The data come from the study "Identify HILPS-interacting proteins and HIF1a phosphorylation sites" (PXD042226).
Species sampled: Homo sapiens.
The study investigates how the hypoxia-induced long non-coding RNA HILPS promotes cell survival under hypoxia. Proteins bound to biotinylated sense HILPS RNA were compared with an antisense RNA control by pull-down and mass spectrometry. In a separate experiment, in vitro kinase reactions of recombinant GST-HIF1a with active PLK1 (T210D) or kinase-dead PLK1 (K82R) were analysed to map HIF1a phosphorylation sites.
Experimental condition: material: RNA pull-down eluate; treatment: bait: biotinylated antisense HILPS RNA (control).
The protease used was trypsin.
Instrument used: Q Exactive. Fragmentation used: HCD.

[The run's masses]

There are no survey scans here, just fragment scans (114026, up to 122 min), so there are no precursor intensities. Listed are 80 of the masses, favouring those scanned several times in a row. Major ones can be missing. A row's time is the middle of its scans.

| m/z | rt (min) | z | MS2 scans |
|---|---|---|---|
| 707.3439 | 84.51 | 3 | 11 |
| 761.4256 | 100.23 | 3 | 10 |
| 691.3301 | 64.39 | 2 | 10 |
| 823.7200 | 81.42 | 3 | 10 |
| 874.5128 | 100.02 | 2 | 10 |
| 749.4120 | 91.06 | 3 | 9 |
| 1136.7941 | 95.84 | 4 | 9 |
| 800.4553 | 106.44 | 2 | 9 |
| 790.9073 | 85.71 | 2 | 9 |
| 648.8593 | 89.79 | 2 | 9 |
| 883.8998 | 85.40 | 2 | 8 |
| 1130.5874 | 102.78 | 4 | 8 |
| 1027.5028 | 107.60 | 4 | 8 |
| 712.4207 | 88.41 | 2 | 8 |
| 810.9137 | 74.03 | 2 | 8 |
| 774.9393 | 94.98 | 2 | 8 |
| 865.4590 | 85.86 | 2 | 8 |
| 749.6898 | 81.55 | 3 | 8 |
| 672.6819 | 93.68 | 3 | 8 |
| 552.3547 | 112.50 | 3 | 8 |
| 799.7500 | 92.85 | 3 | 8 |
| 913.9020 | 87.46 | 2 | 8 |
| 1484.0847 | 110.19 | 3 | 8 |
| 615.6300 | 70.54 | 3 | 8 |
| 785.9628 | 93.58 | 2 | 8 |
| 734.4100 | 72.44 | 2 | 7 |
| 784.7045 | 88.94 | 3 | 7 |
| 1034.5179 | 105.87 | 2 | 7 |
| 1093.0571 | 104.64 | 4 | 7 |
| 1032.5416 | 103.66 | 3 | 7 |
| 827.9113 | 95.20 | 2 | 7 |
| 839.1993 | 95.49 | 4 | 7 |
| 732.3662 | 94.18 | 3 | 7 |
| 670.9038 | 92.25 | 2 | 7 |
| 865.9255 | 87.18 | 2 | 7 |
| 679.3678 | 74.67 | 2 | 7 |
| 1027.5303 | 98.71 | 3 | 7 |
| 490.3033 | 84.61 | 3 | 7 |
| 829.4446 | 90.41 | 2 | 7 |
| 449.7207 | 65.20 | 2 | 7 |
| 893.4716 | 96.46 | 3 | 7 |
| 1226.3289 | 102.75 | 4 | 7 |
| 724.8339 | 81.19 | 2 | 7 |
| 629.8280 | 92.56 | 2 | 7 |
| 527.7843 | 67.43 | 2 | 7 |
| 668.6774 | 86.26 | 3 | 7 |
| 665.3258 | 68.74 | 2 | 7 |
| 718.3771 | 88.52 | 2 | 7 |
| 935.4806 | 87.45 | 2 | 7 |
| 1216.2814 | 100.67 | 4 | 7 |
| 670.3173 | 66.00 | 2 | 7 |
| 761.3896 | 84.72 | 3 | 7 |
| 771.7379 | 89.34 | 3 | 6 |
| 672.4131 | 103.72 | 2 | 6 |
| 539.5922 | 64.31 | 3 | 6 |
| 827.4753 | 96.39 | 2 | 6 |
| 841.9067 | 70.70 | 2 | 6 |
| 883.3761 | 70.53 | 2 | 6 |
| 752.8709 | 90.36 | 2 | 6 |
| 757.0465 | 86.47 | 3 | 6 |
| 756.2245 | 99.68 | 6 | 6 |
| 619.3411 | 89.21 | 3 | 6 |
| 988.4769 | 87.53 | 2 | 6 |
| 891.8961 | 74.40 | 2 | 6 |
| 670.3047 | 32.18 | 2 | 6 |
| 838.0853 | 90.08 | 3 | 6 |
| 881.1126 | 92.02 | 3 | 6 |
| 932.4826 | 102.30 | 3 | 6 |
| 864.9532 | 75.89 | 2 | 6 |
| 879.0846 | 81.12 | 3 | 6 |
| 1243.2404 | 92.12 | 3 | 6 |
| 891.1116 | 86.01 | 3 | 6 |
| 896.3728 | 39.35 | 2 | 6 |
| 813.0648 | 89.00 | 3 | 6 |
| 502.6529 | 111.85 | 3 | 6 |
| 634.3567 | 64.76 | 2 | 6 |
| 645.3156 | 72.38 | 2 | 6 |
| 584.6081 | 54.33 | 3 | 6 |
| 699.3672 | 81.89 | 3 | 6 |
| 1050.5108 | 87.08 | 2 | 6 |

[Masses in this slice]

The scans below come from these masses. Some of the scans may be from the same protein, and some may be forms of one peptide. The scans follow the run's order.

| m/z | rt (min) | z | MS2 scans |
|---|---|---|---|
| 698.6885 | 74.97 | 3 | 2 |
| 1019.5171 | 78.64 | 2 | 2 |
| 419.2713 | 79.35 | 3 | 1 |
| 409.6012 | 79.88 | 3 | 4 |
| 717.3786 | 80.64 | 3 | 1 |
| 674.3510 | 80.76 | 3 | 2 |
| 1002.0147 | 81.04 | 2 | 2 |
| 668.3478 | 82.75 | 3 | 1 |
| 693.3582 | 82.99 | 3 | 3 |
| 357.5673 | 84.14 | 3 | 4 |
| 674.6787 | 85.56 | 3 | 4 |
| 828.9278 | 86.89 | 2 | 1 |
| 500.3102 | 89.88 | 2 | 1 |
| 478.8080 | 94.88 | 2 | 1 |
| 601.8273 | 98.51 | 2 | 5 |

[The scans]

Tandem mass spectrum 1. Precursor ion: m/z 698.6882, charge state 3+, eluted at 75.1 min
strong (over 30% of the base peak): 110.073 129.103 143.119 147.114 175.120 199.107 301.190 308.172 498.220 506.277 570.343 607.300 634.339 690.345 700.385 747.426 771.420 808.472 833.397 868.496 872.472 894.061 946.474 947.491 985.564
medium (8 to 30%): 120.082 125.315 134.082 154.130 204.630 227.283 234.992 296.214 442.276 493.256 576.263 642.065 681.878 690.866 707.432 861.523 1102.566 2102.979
Ions assigned: 175.120 (y_1) | 506.277 (y_4) | 634.339 (y_5) | 747.426 (y_6) | 308.172 (b_2) | 493.256 (b_4) | 607.300 (b_5) | 833.397 (b_7) | 946.474 (b_8) | 570.343 (y_5-CH4SO) | 143.119 (a_1) | 110.073 (immonium H)
Leading candidate: [+57.0215]-IHNANPELTDGQIQAM[+15.9949]LR [0.35]; else IH[+57.0215]NANPELTDGQIQAM[+15.9949]LR [0.35]
These differ only in where the modification sits.

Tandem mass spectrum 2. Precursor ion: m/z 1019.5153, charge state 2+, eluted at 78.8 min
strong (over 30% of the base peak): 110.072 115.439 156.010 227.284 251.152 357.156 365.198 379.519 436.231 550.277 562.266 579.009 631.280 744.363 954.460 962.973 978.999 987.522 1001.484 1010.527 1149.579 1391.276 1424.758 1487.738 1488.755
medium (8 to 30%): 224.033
Ions assigned: -
Leading candidate: unknown

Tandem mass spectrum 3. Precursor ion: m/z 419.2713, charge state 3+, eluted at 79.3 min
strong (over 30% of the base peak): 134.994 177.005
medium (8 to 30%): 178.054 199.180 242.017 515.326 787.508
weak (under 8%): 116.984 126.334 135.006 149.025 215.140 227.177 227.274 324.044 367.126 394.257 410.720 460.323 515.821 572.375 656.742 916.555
Ions assigned: 460.323 (y_3) | 787.508 (y_6) | 394.257 (y_6++) | 916.555 (y_7) | 515.326 (y_8++) | 227.177 (b_2) | 199.180 (a_2)
Leading candidate: LLLEDLVK[+57.0215]KK [0.20]; else LLLEDLVKK[+57.0215]K [0.15]
These differ only in where the modification sits.

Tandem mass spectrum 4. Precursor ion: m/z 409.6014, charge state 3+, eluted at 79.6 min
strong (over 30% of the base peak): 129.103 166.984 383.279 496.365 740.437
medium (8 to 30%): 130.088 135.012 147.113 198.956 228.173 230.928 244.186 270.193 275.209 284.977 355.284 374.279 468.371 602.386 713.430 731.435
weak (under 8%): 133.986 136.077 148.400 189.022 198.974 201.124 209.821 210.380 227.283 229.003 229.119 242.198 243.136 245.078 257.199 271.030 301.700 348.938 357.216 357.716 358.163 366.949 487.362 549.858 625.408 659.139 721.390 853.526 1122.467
Ions assigned: 147.113 (y_1) | 275.209 (y_2) | 374.279 (y_3) | 487.362 (y_4) | 244.186 (y_4++) | 602.386 (y_5) | 301.700 (y_5++) | 731.435 (y_6) | 270.193 (b_2) | 383.279 (b_3) | 496.365 (b_4) | 625.408 (b_5) | 740.437 (b_6) | 853.526 (b_7) | 129.103 (y_1-H2O) | 130.088 (y_1-NH3) | 257.199 (y_2-H2O) | 713.430 (y_6-H2O) | 357.216 (y_6-H2O++) | 242.198 (a_2) | 355.284 (a_3) | 468.371 (a_4) | 201.124 (int DL-CO) | 228.173 (int VK) | 229.119 (int DL) | 243.136 (int LE) | 245.078 (int ED) | 358.163 (int LED)
Leading candidate: RLLLEDLVKK [0.99]

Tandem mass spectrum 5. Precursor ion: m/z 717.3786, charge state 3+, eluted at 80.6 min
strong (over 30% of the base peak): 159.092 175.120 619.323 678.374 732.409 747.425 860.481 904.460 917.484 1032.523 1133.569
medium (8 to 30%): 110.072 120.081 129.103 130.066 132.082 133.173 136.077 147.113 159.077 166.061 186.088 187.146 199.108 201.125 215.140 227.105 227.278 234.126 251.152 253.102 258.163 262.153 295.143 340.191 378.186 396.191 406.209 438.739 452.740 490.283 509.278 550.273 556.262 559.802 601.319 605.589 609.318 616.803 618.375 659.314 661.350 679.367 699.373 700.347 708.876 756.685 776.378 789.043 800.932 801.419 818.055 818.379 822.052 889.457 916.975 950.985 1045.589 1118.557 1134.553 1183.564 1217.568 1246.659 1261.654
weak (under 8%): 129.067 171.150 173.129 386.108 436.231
Ions assigned: 175.120 (y_1) | 490.283 (y_4) | 619.323 (y_5) | 732.409 (y_6) | 860.481 (y_7) | 917.484 (y_8) | 1032.523 (y_9) | 1133.569 (y_10) | 1246.659 (y_11) | 678.374 (b_6) | 904.460 (b_8) | 452.740 (b_8++) | 509.278 (b_9++) | 559.802 (b_10++) | 661.350 (b_6-NH3) | 340.191 (int PEL) | 436.231 (int IHNA) | 556.262 (int PELTD) | 110.072 (immonium H)
Leading candidate: KIHNANPELTDGQIQ[+0.9840]AMLR [0.99]

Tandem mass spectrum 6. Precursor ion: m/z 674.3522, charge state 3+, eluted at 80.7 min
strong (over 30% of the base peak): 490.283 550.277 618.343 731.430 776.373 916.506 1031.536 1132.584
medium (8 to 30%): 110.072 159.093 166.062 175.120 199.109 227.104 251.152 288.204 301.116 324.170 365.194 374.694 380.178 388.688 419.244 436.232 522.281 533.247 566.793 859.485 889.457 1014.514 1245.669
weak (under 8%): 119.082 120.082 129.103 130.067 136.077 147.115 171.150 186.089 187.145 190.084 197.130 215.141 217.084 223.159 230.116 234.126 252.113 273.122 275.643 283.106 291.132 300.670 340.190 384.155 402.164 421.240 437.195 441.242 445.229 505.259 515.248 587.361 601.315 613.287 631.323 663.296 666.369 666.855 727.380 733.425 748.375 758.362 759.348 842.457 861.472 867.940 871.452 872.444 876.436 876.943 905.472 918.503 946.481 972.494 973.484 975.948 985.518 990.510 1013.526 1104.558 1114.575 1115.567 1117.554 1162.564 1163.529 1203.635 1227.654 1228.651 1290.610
Ions assigned: 175.120 (y_1) | 288.204 (y_2) | 419.244 (y_3) | 490.283 (y_4) | 618.343 (y_5) | 731.430 (y_6) | 859.485 (y_7) | 916.506 (y_8) | 1031.536 (y_9) | 1132.584 (y_10) | 566.793 (y_10++) | 1245.669 (y_11) | 251.152 (b_2) | 365.194 (b_3) | 436.232 (b_4) | 550.277 (b_5) | 275.643 (b_5++) | 324.170 (b_6++) | 776.373 (b_7) | 388.688 (b_7++) | 889.457 (b_8) | 445.229 (b_8++) | 990.510 (b_9) | 1162.564 (b_11) | 1290.610 (b_12) | 601.315 (y_5-NH3) | 842.457 (y_7-NH3) | 1013.526 (y_9-H2O) | 1014.514 (y_9-NH3) | 1114.575 (y_10-H2O) | 1115.567 (y_10-NH3) | 1227.654 (y_11-H2O) | 1228.651 (y_11-NH3) | 727.380 (y_13-H2O++) | 876.943 (y_16-H2O++) | 533.247 (b_5-NH3) | 758.362 (b_7-H2O) | 759.348 (b_7-NH3) | 380.178 (b_7-NH3++) | 871.452 (b_8-H2O) | 872.444 (b_8-NH3) | 972.494 (b_9-H2O) | 973.484 (b_9-NH3) | 223.159 (a_2) | 522.281 (a_5) | 748.375 (a_7) | 186.089 (int NA) | 187.145 (int LT-CO) | 197.130 (int LT-H2O) | 199.109 (int PE-CO) | 215.141 (int LT) | 217.084 (int TD) | 227.104 (int PE) | 252.113 (int HN) | 301.116 (int DGQ) | 340.190 (int PEL) | 402.164 (int TDGQ) | 437.195 (int HNAN) | 613.287 (int PELTDG) | 110.072 (immonium H)
Leading candidate: IHNANPELTDGQIQAMLR [0.99]

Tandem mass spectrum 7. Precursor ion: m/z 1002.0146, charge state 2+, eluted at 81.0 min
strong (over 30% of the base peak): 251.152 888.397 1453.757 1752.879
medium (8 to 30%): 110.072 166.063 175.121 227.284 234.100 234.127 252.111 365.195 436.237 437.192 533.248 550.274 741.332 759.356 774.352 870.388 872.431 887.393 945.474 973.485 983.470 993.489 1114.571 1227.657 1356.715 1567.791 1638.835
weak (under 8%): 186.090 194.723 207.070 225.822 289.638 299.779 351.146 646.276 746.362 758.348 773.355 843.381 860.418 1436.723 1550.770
Relative to scan 6, the neutral mass is about 18.02 Da lighter. Shared peaks include scan 6's b_2, b_3, b_4, b_5 and y_1. Moved by the same mass: that scan's y_10 to 1114.571, y_11 to 1227.657.
Ions assigned: 175.121 (y_1) | 1114.571 (y_10) | 1227.657 (y_11) | 1356.715 (y_12) | 1453.757 (y_13) | 1567.791 (y_14) | 1638.835 (y_15) | 1752.879 (y_16) | 945.474 (y_17++) | 251.152 (b_2) | 365.195 (b_3) | 436.237 (b_4) | 550.274 (b_5) | 1436.723 (y_13-NH3) | 1550.770 (y_14-NH3) | 533.248 (b_5-NH3) | 872.431 (b_8-NH3) | 973.485 (b_9-NH3) | 186.090 (int NA) | 252.111 (int HN) | 437.192 (int HNAN) | 110.072 (immonium H)
Leading candidate: IHNANPELTD[-18.0106]GQIQAMLR [0.65]; else IHNANPELT[-18.0106]DGQIQAMLR [0.20]
These differ only in where the modification sits.

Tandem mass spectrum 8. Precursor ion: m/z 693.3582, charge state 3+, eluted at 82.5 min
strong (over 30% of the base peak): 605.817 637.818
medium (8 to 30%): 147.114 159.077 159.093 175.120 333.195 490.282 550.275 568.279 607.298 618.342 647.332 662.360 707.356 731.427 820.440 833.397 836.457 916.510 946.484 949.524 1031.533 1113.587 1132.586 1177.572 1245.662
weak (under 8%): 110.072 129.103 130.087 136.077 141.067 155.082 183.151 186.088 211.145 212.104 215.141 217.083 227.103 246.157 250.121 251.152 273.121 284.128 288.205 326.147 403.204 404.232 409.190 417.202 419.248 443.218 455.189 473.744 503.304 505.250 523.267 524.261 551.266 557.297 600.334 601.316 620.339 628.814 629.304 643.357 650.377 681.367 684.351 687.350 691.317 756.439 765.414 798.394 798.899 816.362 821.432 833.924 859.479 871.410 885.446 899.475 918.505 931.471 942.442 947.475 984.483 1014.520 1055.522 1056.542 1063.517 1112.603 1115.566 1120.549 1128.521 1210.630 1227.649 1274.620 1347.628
Relative to scan 6, this peptide measures about 57.02 Da heavier. The peaks in common include scan 6's y_4, y_5, y_6, y_7, y_8, y_9, y_10 and y_11. Moved by the same mass, divided by the ion's charge: that scan's b_7 to 833.397, b_7++ to 417.202, b_8 to 946.484, b_8++ to 473.744, b_12 to 1347.628.
Ions assigned: 175.120 (y_1) | 288.205 (y_2) | 419.248 (y_3) | 490.282 (y_4) | 618.342 (y_5) | 731.427 (y_6) | 859.479 (y_7) | 916.510 (y_8) | 1031.533 (y_9) | 1132.586 (y_10) | 1245.662 (y_11) | 251.152 (b_2) | 550.275 (b_5) | 647.332 (b_6) | 833.397 (b_7) | 417.202 (b_7++) | 946.484 (b_8) | 473.744 (b_8++) | 524.261 (b_9++) | 1347.628 (b_12) | 601.316 (y_5-NH3) | 899.475 (y_8-NH3) | 1014.520 (y_9-NH3) | 1115.566 (y_10-NH3) | 1227.649 (y_11-H2O) | 707.356 (y_12-H2O++) | 816.362 (b_7-NH3) | 687.350 (p-H2O+++) | 110.072 (immonium H)
Leading candidate: IHNANPE[+57.0215]LTDGQIQAMLR [0.85]

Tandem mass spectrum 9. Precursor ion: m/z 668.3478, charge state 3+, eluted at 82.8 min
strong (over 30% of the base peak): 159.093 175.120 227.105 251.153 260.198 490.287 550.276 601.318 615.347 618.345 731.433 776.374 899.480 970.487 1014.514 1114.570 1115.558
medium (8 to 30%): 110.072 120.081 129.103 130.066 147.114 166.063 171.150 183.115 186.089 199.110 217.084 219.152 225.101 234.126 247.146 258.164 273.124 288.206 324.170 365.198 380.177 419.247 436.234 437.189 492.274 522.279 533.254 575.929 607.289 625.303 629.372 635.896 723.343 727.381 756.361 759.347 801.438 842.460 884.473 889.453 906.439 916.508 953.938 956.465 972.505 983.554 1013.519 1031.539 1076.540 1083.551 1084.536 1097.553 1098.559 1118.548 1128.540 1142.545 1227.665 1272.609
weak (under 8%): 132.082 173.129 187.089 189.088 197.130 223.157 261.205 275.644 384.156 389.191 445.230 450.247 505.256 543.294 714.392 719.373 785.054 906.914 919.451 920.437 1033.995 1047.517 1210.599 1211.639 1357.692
Against scan 6, this peptide measures about 18.01 Da lighter. The peaks in common include that scan's y_1, y_2, y_3, y_4, y_5, y_6, y_8 and y_9. Shifted by that mass: scan 6's b_9 to 972.505, b_12 to 1272.609, y_10 to 1114.570, y_11 to 1227.665.
Ions assigned: 175.120 (y_1) | 288.206 (y_2) | 419.247 (y_3) | 490.287 (y_4) | 618.345 (y_5) | 731.433 (y_6) | 916.508 (y_8) | 1031.539 (y_9) | 1114.570 (y_10) | 1227.665 (y_11) | 727.381 (y_13++) | 251.153 (b_2) | 365.198 (b_3) | 436.234 (b_4) | 550.276 (b_5) | 275.644 (b_5++) | 324.170 (b_6++) | 776.374 (b_7) | 889.453 (b_8) | 445.230 (b_8++) | 972.505 (b_9) | 1272.609 (b_12) | 601.318 (y_5-NH3) | 714.392 (y_6-NH3) | 842.460 (y_7-NH3) | 899.480 (y_8-NH3) | 450.247 (y_8-NH3++) | 1013.519 (y_9-H2O) | 1014.514 (y_9-NH3) | 1097.553 (y_10-NH3) | 533.254 (b_5-NH3) | 759.347 (b_7-NH3) | 380.177 (b_7-NH3++) | 906.439 (b_17-NH3++) | 223.157 (a_2) | 522.279 (a_5) | 186.089 (int NA) | 197.130 (int LT[-18.0106]) | 199.110 (int PE-CO) | 227.105 (int PE) | 384.156 (int T[-18.0106]DGQ) | 110.072 (immonium H) | 1098.559 (y_10-NH3 13C)
Leading candidate: IHNANPELT[-18.0106]DGQIQAMLR [0.75]; else IHNANPELTD[-18.0106]GQIQAMLR [0.15]
These differ only in where the modification sits.

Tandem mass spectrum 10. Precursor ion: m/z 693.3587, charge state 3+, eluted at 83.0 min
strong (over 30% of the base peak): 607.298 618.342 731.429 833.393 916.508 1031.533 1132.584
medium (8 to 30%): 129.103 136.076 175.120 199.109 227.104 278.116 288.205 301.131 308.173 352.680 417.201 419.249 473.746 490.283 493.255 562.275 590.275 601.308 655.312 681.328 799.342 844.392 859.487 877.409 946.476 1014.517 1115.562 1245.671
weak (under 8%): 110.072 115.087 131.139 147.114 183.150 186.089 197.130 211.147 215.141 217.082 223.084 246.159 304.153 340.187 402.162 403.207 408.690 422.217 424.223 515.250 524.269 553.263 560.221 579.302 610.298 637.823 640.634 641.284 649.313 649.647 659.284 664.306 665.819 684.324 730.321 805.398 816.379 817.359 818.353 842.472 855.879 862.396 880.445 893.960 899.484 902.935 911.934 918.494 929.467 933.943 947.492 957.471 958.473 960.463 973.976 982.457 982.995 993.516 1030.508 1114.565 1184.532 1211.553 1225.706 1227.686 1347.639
Same precursor as scan 8. A modification may sit on another residue here, which would move the fragments between the two sites. Shared peaks include scan 8's y_4, y_5, y_6, y_7, y_8, y_9, y_10 and y_11.
Ions assigned: 175.120 (y_1) | 288.205 (y_2) | 419.249 (y_3) | 490.283 (y_4) | 618.342 (y_5) | 731.429 (y_6) | 859.487 (y_7) | 916.508 (y_8) | 1031.533 (y_9) | 1132.584 (y_10) | 1245.671 (y_11) | 982.995 (y_17++) | 308.173 (b_2) | 422.217 (b_3) | 493.255 (b_4) | 607.298 (b_5) | 304.153 (b_5++) | 352.680 (b_6++) | 833.393 (b_7) | 417.201 (b_7++) | 946.476 (b_8) | 473.746 (b_8++) | 524.269 (b_9++) | 610.298 (b_11++) | 1347.639 (b_12) | 899.484 (y_8-NH3) | 1014.517 (y_9-NH3) | 1114.565 (y_10-H2O) | 1115.562 (y_10-NH3) | 973.976 (y_17-H2O++) | 590.275 (b_5-NH3) | 408.690 (b_7-NH3++) | 1030.508 (b_9-NH3) | 579.302 (a_5) | 805.398 (a_7) | 186.089 (int NA) | 197.130 (int LT-H2O) | 199.109 (int PE-CO) | 215.141 (int LT) | 217.082 (int TD) | 227.104 (int PE) | 340.187 (int PEL) | 402.162 (int TDGQ) | 110.072 (immonium H)
Leading candidate: IH[+57.0215]NANPELTDGQIQAMLR [0.50]; else [+57.0215]-IHNANPELTDGQIQAMLR [0.35]
These differ only in where the modification sits.

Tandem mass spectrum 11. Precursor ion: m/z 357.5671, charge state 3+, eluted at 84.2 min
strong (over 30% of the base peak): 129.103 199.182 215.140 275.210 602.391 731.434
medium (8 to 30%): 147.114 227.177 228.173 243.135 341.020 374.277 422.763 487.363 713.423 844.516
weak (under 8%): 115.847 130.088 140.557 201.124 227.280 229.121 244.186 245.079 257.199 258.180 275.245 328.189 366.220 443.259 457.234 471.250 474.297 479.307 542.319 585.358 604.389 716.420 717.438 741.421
Compared with scan 4, the neutral mass is about 156.10 Da lighter. Shared peaks include that scan's y_1, y_2, y_3, y_4, y_4++, y_5 and y_6. Shifted by that mass: scan 4's b_3 to 227.177 (b_2 here).
Ions assigned: 147.114 (y_1) | 275.210 (y_2) | 374.277 (y_3) | 487.363 (y_4) | 244.186 (y_4++) | 602.391 (y_5) | 731.434 (y_6) | 366.220 (y_6++) | 844.516 (y_7) | 422.763 (y_7++) | 479.307 (y_8++) | 227.177 (b_2) | 129.103 (y_1-H2O) | 130.088 (y_1-NH3) | 257.199 (y_2-H2O) | 258.180 (y_2-NH3) | 713.423 (y_6-H2O) | 199.182 (a_2) | 201.124 (int DL-CO) | 215.140 (int LE-CO) | 228.173 (int VK) | 229.121 (int DL) | 243.135 (int LE) | 245.079 (int ED) | 328.189 (int DLV) | 457.234 (int EDLV) | 471.250 (int LLED)
Leading candidate: LLLEDLVKK [0.99]

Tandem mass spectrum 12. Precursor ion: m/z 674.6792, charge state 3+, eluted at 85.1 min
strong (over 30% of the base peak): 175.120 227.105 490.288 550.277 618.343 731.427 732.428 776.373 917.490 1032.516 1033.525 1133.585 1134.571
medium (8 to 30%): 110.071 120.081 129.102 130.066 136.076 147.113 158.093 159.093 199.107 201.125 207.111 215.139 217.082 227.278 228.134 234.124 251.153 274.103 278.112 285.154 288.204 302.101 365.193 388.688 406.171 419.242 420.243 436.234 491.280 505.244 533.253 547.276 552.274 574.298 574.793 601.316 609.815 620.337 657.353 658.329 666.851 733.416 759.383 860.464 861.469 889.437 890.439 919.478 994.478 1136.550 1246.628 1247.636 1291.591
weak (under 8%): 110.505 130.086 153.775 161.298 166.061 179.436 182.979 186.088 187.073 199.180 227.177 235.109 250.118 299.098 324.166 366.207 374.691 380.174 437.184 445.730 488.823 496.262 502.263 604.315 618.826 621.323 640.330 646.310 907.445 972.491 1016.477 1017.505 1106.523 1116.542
Relative to scan 6, this peptide measures about 0.98 Da heavier. The peaks in common include that scan's b_7++, b_8, y_1, y_2, y_3, y_4, y_5 and y_6. Moved by the same mass: scan 6's b_12 to 1291.591, y_7 to 860.464, y_8 to 917.490, y_9 to 1032.516, y_11 to 1246.628.
Ions assigned: 175.120 (y_1) | 288.204 (y_2) | 419.242 (y_3) | 490.288 (y_4) | 618.343 (y_5) | 731.427 (y_6) | 860.464 (y_7) | 917.490 (y_8) | 1032.516 (y_9) | 1246.628 (y_11) | 251.153 (b_2) | 365.193 (b_3) | 436.234 (b_4) | 550.277 (b_5) | 324.166 (b_6++) | 776.373 (b_7) | 388.688 (b_7++) | 889.437 (b_8) | 1291.591 (b_12) | 646.310 (b_12++) | 158.093 (y_1-NH3) | 601.316 (y_5-NH3) | 1116.542 (y_10-NH3) | 533.253 (b_5-NH3) | 380.174 (b_7-NH3++) | 972.491 (b_9-H2O) | 186.088 (int NA) | 187.073 (int GQ[+0.9840]) | 199.107 (int PE-CO) | 215.139 (int LT) | 217.082 (int TD) | 227.105 (int PE) | 274.103 (int TDG) | 302.101 (int DGQ[+0.9840]) | 110.071 (immonium H) | 890.439 (b_8 13C)
Leading candidate: IHNANPELTDGQ[+0.9840]IQAMLR [0.99]

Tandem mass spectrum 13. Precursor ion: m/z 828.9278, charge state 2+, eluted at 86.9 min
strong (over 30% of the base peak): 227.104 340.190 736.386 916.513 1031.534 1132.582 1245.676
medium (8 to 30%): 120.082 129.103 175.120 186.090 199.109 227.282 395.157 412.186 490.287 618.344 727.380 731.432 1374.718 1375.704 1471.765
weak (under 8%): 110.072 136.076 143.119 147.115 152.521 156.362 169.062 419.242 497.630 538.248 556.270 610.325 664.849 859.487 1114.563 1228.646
Against scan 6, this peptide measures about 364.19 Da lighter. The peaks in common include scan 6's y_4, y_5, y_6, y_7, y_8, y_9, y_10 and y_11. Shifted by that mass: that scan's b_5 to 186.090 (b_2 here), b_7 to 412.186 (b_4 here).
Ions assigned: 175.120 (y_1) | 419.242 (y_3) | 490.287 (y_4) | 618.344 (y_5) | 731.432 (y_6) | 859.487 (y_7) | 916.513 (y_8) | 1031.534 (y_9) | 1132.582 (y_10) | 1245.676 (y_11) | 1374.718 (y_12) | 1471.765 (y_13) | 736.386 (y_13++) | 186.090 (b_2) | 412.186 (b_4) | 1114.563 (y_10-H2O) | 1228.646 (y_11-NH3) | 727.380 (y_13-H2O++) | 169.062 (b_2-NH3) | 395.157 (b_4-NH3) | 199.109 (int PE-CO) | 227.104 (int PE) | 340.190 (int PEL)
Leading candidate: ANPELTDGQIQAMLR [0.99]

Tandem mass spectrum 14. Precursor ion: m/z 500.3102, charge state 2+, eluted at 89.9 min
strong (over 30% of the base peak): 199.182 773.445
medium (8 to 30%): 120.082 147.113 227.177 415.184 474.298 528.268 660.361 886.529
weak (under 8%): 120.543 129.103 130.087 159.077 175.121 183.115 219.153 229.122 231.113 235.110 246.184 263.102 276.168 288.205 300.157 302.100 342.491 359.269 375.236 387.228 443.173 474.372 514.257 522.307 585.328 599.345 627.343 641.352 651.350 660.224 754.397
Against scan 11, the neutral mass is about 71.07 Da lighter. Recurring here: that scan's b_2 and y_1. Shifted by that mass, divided by the ion's charge: that scan's y_6 to 660.361 (y_5 here), y_7 to 773.445 (y_6 here), y_7++ to 387.228 (y_6++ here).
Ions assigned: 147.113 (y_1) | 246.184 (y_2) | 359.269 (y_3) | 474.298 (y_4) | 660.361 (y_5) | 773.445 (y_6) | 387.228 (y_6++) | 886.529 (y_7) | 227.177 (b_2) | 641.352 (b_5) | 129.103 (y_1-H2O) | 130.087 (y_1-NH3) | 199.182 (a_2) | 229.122 (int DL) | 300.157 (int LE[+57.0215]) | 302.100 (int E[+57.0215]D) | 415.184 (int LE[+57.0215]D) | 514.257 (int E[+57.0215]DLV) | 528.268 (int LLE[+57.0215]D)
Leading candidate: LLLE[+57.0215]DLVK [0.70]

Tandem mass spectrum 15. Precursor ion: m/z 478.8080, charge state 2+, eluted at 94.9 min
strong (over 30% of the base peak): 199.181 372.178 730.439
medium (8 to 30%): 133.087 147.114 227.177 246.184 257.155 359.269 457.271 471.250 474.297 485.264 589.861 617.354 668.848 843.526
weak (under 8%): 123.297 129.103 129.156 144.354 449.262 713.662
Compared with scan 11, the neutral mass is about 114.08 Da lighter. Recurring here: scan 11's b_2 and y_1. Moved by the same mass: that scan's y_6 to 617.354 (y_5 here), y_7 to 730.439 (y_6 here).
Ions assigned: 147.114 (y_1) | 246.184 (y_2) | 359.269 (y_3) | 474.297 (y_4) | 617.354 (y_5) | 730.439 (y_6) | 843.526 (y_7) | 227.177 (b_2) | 129.103 (y_1-H2O) | 457.271 (y_4-NH3) | 199.181 (a_2) | 372.178 (int LE[+14.0157]D) | 471.250 (int E[+14.0157]DLV) | 485.264 (int LLE[+14.0157]D)
Leading candidate: LLLE[+14.0157]DLVK [0.90]

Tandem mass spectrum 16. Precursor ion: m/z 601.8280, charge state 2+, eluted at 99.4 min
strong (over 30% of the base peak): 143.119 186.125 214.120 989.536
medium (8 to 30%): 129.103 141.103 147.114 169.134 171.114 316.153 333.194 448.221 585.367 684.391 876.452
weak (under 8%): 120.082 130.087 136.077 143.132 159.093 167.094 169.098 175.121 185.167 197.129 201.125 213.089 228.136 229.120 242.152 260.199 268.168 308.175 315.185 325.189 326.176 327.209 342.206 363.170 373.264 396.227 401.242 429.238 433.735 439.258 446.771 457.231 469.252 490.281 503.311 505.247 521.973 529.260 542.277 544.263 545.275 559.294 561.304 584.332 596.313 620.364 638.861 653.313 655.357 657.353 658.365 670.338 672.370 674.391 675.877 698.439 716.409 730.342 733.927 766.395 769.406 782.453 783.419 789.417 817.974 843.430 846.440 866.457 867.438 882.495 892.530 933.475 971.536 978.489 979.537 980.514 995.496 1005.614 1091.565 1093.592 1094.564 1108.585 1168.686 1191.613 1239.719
Ions assigned: -
Leading candidate: unknown

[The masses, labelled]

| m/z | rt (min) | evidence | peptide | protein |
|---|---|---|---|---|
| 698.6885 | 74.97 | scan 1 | [+57.0215]-IHNANPELTDGQIQAM[+15.9949]LR (only a guess) | ACACA, if the peptide is right |
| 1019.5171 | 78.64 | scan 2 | unassigned | - |
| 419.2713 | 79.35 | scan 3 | LLLEDLVK[+57.0215]KK (only a guess) | ACACA, if the peptide is right |
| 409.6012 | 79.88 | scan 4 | RLLLEDLVKK | ACACA |
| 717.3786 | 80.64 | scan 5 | KIHNANPELTDGQIQ[+0.9840]AMLR | ACACA |
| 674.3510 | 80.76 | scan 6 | IHNANPELTDGQIQAMLR | ACACA |
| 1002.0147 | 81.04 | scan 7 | IHNANPELTD[-18.0106]GQIQAMLR (site uncertain) | ACACA |
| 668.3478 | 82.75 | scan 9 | IHNANPELT[-18.0106]DGQIQAMLR (site uncertain) | ACACA |
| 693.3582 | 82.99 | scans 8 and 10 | IHNANPE[+57.0215]LTDGQIQAMLR | ACACA |
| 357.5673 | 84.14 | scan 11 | LLLEDLVKK | ACACA |
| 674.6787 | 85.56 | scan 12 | IHNANPELTDGQ[+0.9840]IQAMLR | ACACA |
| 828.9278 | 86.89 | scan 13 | ANPELTDGQIQAMLR | ACACA |
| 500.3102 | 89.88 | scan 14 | LLLE[+57.0215]DLVK (uncertain) | ACACA, if the peptide is right |
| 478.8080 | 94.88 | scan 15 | LLLE[+14.0157]DLVK | ACACA |
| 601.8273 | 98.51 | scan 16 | unassigned | - |

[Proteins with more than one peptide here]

- Scans 4, 5, 6, 7, 8, 9, 10, 11, 12, 13 and 15: 6 peptides of Acetyl-CoA carboxylase 1 (ACACA, Q13085). These scans cover residues 2221-2249 of its 2346 residues. Scans 1, 3 and 14 may belong here too.